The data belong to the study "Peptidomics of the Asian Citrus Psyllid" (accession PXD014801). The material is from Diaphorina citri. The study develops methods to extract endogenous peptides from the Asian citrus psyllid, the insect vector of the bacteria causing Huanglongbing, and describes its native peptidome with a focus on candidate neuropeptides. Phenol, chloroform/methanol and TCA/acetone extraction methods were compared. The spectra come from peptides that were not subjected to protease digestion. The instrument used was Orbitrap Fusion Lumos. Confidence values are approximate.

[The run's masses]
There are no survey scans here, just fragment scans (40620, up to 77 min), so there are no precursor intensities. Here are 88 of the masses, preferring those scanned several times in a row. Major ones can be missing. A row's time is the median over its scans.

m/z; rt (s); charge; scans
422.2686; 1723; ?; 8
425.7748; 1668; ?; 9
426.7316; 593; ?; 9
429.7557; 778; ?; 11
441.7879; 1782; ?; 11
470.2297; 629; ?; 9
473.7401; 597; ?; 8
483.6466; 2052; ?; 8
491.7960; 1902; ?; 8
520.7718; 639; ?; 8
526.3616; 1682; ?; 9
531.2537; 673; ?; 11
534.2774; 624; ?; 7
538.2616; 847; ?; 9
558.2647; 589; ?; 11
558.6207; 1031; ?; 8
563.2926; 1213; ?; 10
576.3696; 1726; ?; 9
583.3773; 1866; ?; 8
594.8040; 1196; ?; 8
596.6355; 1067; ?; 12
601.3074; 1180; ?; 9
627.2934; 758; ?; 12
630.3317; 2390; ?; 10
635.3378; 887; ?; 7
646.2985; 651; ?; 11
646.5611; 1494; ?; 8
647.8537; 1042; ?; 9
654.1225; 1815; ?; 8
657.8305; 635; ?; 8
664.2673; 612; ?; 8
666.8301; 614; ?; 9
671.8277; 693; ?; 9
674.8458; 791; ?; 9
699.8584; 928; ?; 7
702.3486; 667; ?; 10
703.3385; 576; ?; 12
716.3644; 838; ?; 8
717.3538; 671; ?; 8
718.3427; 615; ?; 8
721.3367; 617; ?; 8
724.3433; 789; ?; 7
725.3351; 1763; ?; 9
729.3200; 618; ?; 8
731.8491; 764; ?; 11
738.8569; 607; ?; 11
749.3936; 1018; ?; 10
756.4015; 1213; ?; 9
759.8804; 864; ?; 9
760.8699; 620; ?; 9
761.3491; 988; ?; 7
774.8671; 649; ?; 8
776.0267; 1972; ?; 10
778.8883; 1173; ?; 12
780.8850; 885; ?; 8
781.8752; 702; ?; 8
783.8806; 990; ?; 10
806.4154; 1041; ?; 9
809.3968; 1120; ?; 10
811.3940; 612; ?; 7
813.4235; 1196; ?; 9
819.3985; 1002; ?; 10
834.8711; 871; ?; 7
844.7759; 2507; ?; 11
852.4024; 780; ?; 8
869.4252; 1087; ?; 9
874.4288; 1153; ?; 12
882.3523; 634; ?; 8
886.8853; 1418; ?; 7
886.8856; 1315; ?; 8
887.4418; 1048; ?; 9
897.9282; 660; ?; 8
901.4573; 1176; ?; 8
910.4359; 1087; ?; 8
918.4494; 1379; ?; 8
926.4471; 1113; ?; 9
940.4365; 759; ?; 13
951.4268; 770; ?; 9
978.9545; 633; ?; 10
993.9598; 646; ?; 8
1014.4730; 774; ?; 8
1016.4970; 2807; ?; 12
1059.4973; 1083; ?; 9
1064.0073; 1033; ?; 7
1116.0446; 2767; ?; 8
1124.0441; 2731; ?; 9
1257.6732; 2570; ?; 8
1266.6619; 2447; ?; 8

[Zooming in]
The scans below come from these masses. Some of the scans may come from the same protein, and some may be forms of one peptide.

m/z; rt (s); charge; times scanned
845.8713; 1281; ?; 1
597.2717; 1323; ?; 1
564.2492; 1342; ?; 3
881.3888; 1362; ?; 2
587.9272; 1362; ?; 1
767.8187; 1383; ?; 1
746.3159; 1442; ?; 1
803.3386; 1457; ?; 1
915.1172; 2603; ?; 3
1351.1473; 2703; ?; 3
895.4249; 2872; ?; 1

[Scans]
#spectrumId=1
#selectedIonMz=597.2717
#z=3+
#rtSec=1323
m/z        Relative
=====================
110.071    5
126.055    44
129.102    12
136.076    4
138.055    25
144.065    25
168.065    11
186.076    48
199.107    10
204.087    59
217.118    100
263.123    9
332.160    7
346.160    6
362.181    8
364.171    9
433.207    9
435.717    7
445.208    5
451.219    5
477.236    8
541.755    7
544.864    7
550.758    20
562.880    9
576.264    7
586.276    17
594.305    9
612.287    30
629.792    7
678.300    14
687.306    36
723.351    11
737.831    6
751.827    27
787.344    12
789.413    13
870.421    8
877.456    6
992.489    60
Best hit: VRNSHEFTEASDEAPT
Confidence in the match: 99%
Source protein: Allergen Cr-PI (LOC103514781, A0A1S4EI64)
Annotation: 110.071 is immonium H, 199.107 is y2-18, 217.118 is y2, 362.181 is b6(2+), 435.717 is b7(2+), 477.236 is b8-18(2+), 541.755 is b9-18(2+), 550.758 is b9(2+), 586.276 is b10(2+), 594.305 is b5, 629.792 is b11(2+), 678.300 is b12-18(2+), 687.306 is b12(2+), 723.351 is b6, 751.827 is b13(2+), 787.344 is b14(2+), 870.421 is b7

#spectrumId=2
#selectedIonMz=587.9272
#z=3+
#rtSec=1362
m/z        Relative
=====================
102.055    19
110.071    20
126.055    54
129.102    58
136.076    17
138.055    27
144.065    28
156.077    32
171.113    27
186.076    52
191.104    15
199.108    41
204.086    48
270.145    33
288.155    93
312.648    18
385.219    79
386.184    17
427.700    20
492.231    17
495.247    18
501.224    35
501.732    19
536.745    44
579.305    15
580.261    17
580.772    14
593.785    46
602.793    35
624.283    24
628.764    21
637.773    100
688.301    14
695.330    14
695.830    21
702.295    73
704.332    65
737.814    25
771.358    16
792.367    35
Best hit: RNSHEFTEASDEAPTA
Confidence in the match: 99%
Source protein: Allergen Cr-PI (LOC103514781, A0A1S4EI64)
Annotation: 102.055 is immonium E, 110.071 is immonium H, 171.113 is int(PT-28), 191.104 is y2, 199.108 is int(PT), 270.145 is y3-18, 288.155 is y3, 312.648 is b5(2+), 386.184 is b6(2+), 427.700 is b7-18(2+), 495.247 is b4, 501.224 is b8(2+), 536.745 is b9(2+), 580.261 is b10(2+), 624.283 is b5, 628.764 is b11-18(2+), 637.773 is b11(2+), 702.295 is b12(2+), 737.814 is b13(2+), 771.358 is b6

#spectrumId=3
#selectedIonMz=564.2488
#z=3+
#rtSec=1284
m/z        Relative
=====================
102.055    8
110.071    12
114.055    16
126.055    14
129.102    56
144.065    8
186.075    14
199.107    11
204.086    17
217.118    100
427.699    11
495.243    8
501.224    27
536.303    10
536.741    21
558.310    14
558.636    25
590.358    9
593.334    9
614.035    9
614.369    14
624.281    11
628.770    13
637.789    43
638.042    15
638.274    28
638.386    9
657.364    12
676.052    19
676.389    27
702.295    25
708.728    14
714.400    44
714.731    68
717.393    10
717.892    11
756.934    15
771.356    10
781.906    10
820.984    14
Compared with scan 2, the neutral mass is about 71.04 Da lighter. The peaks in common include scan 2's b4, b5, b6, b8(2+), b9(2+) and b12(2+). Moved by the same mass: scan 2's y3 to 217.118 (y2 here).
Best hit: RNSHEFTEASDEAPT
Confidence in the match: 99%
Source protein: Allergen Cr-PI (LOC103514781, A0A1S4EI64)
Annotation: 102.055 is y1-18, 110.071 is immonium H, 199.107 is y2-18, 217.118 is y2, 427.699 is b7-18(2+), 495.243 is b4, 501.224 is b8(2+), 536.741 is b9(2+), 624.281 is b5, 628.770 is b11-18(2+), 702.295 is b12(2+), 771.356 is b6

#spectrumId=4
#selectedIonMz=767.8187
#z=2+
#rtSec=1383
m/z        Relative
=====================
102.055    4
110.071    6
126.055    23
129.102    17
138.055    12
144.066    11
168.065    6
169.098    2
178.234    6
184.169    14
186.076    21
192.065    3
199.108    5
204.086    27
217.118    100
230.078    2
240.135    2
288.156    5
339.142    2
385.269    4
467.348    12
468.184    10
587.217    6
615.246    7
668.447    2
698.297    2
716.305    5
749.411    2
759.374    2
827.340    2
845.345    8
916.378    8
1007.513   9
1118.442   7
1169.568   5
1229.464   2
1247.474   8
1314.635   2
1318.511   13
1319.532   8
Compared with scan 3, the neutral mass is about 156.10 Da lighter. The peaks in common include that scan's y2. Shifted by that mass: that scan's b4 to 339.142 (b3 here), b5 to 468.184 (b4 here), b6 to 615.246 (b5 here).
Best hit: NSHEFTEASDEAPT
Confidence in the match: 99%
Source protein: Allergen Cr-PI (LOC103514781, A0A1S4EI64)
Annotation: 102.055 is y1-18, 110.071 is immonium H, 169.098 is int(AP), 199.108 is y2-18, 217.118 is y2, 288.156 is y3, 339.142 is b3, 468.184 is b4, 615.246 is b5, 698.297 is b6-18, 716.305 is b6, 827.340 is b7-18, 845.345 is b7, 916.378 is b8, 1118.442 is b10, 1229.464 is b11-18, 1247.474 is b11, 1318.511 is b12

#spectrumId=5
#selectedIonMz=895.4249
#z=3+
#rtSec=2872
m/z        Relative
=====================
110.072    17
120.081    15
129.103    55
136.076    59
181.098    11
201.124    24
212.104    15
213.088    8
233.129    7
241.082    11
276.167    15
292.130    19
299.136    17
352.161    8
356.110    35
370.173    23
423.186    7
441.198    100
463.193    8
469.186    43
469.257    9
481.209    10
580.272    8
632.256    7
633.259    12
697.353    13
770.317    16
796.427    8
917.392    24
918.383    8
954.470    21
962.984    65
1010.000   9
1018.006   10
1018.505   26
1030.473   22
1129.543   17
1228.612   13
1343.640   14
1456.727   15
Best hit: [Gln->pyro-Glu]-QEDIYQPNSAVLDVVIFHRDDNN
Confidence in the match: 99%
Source protein: Allergen Cr-PI (LOC103514781, A0A1S4EI64)
Annotation: 110.072 is immonium H, 120.081 is immonium F, 136.076 is immonium Y, 212.104 is int(PN), 213.088 is a2, 241.082 is b2, 292.130 is int(YQ), 299.136 is int(PNS), 356.110 is b3, 370.173 is int(PNSA), 632.256 is b5, 633.259 is y5, 770.317 is y6, 917.392 is y7, 954.470 is y17-17(2+), 962.984 is y17(2+), 1018.006 is b18-17(2+), 1018.505 is y18-17(2+), 1030.473 is y8, 1129.543 is y9, 1228.612 is y10, 1343.640 is y11, 1456.727 is y12

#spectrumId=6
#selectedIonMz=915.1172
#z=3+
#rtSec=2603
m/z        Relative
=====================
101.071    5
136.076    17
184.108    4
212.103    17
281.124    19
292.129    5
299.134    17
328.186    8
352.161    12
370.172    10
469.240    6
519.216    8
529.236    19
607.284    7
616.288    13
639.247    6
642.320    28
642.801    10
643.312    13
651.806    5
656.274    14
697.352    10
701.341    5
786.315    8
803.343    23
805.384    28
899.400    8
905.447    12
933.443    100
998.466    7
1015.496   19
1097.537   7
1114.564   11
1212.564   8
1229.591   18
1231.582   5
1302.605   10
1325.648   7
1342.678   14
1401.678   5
Best hit: RQEDIYQPNSAVLDVVIFHRDDN
Confidence in the match: 99%
Source protein: Allergen Cr-PI (LOC103514781, A0A1S4EI64)
Annotation: 101.071 is immonium Q, 136.076 is immonium Y, 184.108 is int(PN-28), 212.103 is int(PN), 281.124 is int(PNS-18), 292.129 is int(YQ), 299.134 is int(PNS), 328.186 is int(VLD), 370.172 is int(PNSA), 469.240 is int(PNSAV), 519.216 is y4, 529.236 is b4, 607.284 is b10-18(2+), 616.288 is b10(2+), 639.247 is y5-17, 642.320 is b5, 642.801 is b11-18(2+), 651.806 is b11(2+), 656.274 is y5, 701.341 is b12(2+), 786.315 is y6-17, 803.343 is y6, 805.384 is b6, 899.400 is y7-17, 905.447 is a7, 933.443 is b7, 998.466 is y8-17, 1015.496 is y8, 1097.537 is y9-17, 1114.564 is y9, 1212.564 is y10-17, 1229.591 is y10, 1302.605 is b11, 1325.648 is y11-17, 1342.678 is y11, 1401.678 is b12

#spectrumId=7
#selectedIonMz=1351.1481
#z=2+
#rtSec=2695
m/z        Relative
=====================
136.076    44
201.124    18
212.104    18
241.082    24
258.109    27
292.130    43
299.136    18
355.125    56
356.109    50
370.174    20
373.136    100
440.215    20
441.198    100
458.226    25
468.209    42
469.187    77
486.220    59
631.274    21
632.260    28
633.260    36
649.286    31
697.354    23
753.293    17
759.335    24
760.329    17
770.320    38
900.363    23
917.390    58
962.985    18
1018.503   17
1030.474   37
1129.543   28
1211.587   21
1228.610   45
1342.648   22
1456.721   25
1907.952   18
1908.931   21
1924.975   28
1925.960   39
Relative to scan 5, this peptide measures about 17.03 Da heavier. Shared peaks include scan 5's y5, y6, y7, y8, y9, y10, y12 and y17(2+). Shifted by that mass: scan 5's b2 to 258.109, b3 to 373.136, b5 to 649.286.
Best hit: QEDIYQPNSAVLDVVIFHRDDNN
Confidence in the match: 99%
Source protein: Allergen Cr-PI (LOC103514781, A0A1S4EI64)
Annotation: 136.076 is immonium Y, 212.104 is int(PN), 241.082 is b2-17, 258.109 is b2, 292.130 is int(YQ), 299.136 is int(PNS), 355.125 is b3-18, 356.109 is b3-17, 370.174 is int(PNSA), 373.136 is b3, 458.226 is a4, 468.209 is b4-18, 486.220 is b4, 631.274 is b5-18, 632.260 is b5-17, 633.260 is y5, 649.286 is b5, 753.293 is y6-17, 759.335 is b6-18, 770.320 is y6, 900.363 is y7-17, 917.390 is y7, 962.985 is y17(2+), 1018.503 is y18-17(2+), 1030.474 is y8, 1129.543 is y9, 1211.587 is y10-17, 1228.610 is y10, 1342.648 is parent-17(2+), 1456.721 is y12

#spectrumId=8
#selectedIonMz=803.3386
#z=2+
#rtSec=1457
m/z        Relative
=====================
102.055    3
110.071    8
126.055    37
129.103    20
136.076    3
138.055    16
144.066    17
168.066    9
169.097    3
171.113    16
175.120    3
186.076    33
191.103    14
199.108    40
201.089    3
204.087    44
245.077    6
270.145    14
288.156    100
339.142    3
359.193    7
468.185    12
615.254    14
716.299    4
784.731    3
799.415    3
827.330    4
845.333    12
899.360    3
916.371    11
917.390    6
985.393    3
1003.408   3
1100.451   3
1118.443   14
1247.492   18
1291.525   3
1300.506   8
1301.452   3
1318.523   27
Against scan 4, this peptide measures about 71.04 Da heavier. Shared peaks include scan 4's b4, b5, b6, b7, b8, b10, b11 and b12. Moved by the same mass: that scan's y2 to 288.156 (y3 here), y3 to 359.193 (y4 here).
Best hit: NSHEFTEASDEAPTA
Confidence in the match: 99%
Source protein: Allergen Cr-PI (LOC103514781, A0A1S4EI64)
Annotation: 102.055 is immonium E, 110.071 is immonium H, 169.097 is int(AP), 171.113 is int(PT-28), 191.103 is y2, 199.108 is int(PT), 201.089 is int(EA), 245.077 is int(DE), 270.145 is y3-18, 288.156 is y3, 339.142 is b3, 359.193 is y4, 468.185 is b4, 615.254 is b5, 716.299 is b6, 827.330 is b7-18, 845.333 is b7, 899.360 is b8-17, 916.371 is b8, 985.393 is b9-18, 1003.408 is b9, 1118.443 is b10, 1247.492 is b11, 1300.506 is b12-18, 1318.523 is b12

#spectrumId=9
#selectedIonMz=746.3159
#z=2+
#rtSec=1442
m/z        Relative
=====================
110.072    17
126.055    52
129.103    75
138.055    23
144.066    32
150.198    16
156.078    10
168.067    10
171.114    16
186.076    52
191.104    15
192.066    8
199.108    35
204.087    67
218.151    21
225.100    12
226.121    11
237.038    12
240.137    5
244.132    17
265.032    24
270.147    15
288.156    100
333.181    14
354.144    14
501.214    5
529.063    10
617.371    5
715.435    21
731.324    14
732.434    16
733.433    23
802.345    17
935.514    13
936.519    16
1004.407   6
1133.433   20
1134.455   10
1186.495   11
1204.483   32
Against scan 8, the neutral mass is about 114.05 Da lighter. Shared peaks include scan 8's y2 and y3. Moved by the same mass: that scan's b3 to 225.100 (b2 here), b4 to 354.144 (b3 here), b5 to 501.214 (b4 here), b10 to 1004.407 (b9 here), b11 to 1133.433 (b10 here).
Best hit: SHEFTEASDEAPTA
Confidence in the match: 99%
Source protein: Allergen Cr-PI (LOC103514781, A0A1S4EI64)
Annotation: 110.072 is immonium H, 191.104 is y2, 225.100 is b2, 270.147 is y3-18, 288.156 is y3, 354.144 is b3, 501.214 is b4, 802.345 is b7, 1004.407 is b9, 1133.433 is b10, 1204.483 is b11

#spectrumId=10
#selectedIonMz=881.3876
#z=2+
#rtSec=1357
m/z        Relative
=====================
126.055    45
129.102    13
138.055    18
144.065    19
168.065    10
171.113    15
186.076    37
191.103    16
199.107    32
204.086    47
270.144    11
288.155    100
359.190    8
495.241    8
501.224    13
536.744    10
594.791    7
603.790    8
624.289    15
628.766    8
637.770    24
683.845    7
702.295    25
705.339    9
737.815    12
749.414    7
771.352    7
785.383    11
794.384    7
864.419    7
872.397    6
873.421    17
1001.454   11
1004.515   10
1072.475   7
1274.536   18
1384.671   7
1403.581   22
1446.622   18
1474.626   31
Same neutral mass as scan 2, at another charge and at about the same time. Recurring here: that scan's b6, b8(2+), b9(2+), b11(2+), b12(2+), b13(2+), y2 and y3.
Best hit: RNSHEFTEASDEAPTA
Confidence in the match: 99%
Source protein: Allergen Cr-PI (LOC103514781, A0A1S4EI64)
Annotation: 171.113 is int(PT-28), 191.103 is y2, 199.107 is int(PT), 270.144 is y3-18, 288.155 is y3, 359.190 is y4, 495.241 is b4, 501.224 is b8(2+), 536.744 is b9(2+), 624.289 is b5, 628.766 is b11-18(2+), 637.770 is b11(2+), 702.295 is b12(2+), 737.815 is b13(2+), 771.352 is b6, 872.397 is b7, 1001.454 is b8, 1072.475 is b9, 1274.536 is b11, 1403.581 is b12, 1446.622 is a13, 1474.626 is b13

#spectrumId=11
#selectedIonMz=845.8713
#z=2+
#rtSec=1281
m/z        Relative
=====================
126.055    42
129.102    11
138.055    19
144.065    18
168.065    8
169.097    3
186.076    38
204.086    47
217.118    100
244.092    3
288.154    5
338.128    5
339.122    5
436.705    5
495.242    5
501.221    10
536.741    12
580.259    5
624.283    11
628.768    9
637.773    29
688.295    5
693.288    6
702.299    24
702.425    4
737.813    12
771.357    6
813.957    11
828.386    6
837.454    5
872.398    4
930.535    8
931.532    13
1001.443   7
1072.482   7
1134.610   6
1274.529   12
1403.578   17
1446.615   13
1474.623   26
Same neutral mass as scan 3, in a different charge state and at about the same time. Shared peaks include scan 3's b4, b5, b6, b8(2+), b9(2+), b12(2+) and y2.
Best hit: RNSHEFTEASDEAPT
Confidence in the match: 99%
Source protein: Allergen Cr-PI (LOC103514781, A0A1S4EI64)
Annotation: 169.097 is int(AP), 217.118 is y2, 288.154 is y3, 436.705 is b7(2+), 495.242 is b4, 501.221 is b8(2+), 536.741 is b9(2+), 580.259 is b10(2+), 624.283 is b5, 628.768 is b11-18(2+), 637.773 is b11(2+), 693.288 is b12-18(2+), 702.299 is b12(2+), 737.813 is b13(2+), 771.357 is b6, 872.398 is b7, 1001.443 is b8, 1072.482 is b9, 1274.529 is b11, 1403.578 is b12, 1446.615 is a13, 1474.623 is b13

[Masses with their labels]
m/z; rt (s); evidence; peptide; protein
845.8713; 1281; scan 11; RNSHEFTEASDEAPT; Allergen Cr-PI (A0A1S4EI64)
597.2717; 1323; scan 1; VRNSHEFTEASDEAPT; Allergen Cr-PI (A0A1S4EI64)
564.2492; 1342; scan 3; RNSHEFTEASDEAPT; Allergen Cr-PI (A0A1S4EI64)
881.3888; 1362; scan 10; RNSHEFTEASDEAPTA; Allergen Cr-PI (A0A1S4EI64)
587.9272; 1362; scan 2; RNSHEFTEASDEAPTA; Allergen Cr-PI (A0A1S4EI64)
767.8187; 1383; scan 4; NSHEFTEASDEAPT; Allergen Cr-PI (A0A1S4EI64)
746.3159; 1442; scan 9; SHEFTEASDEAPTA; Allergen Cr-PI (A0A1S4EI64)
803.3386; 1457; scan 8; NSHEFTEASDEAPTA; Allergen Cr-PI (A0A1S4EI64)
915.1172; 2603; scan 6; RQEDIYQPNSAVLDVVIFHRDDN; Allergen Cr-PI (A0A1S4EI64)
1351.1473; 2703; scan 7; QEDIYQPNSAVLDVVIFHRDDNN; Allergen Cr-PI (A0A1S4EI64)
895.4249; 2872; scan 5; [Gln->pyro-Glu]-QEDIYQPNSAVLDVVIFHRDDNN; Allergen Cr-PI (A0A1S4EI64)

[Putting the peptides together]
- Scans 1, 2, 3, 4, 5, 6, 7, 8, 9, 10 and 11: 8 peptides of Allergen Cr-PI (LOC103514781, A0A1S4EI64). These scans cover residues 836-852 and 991-1014 of its 1078 residues.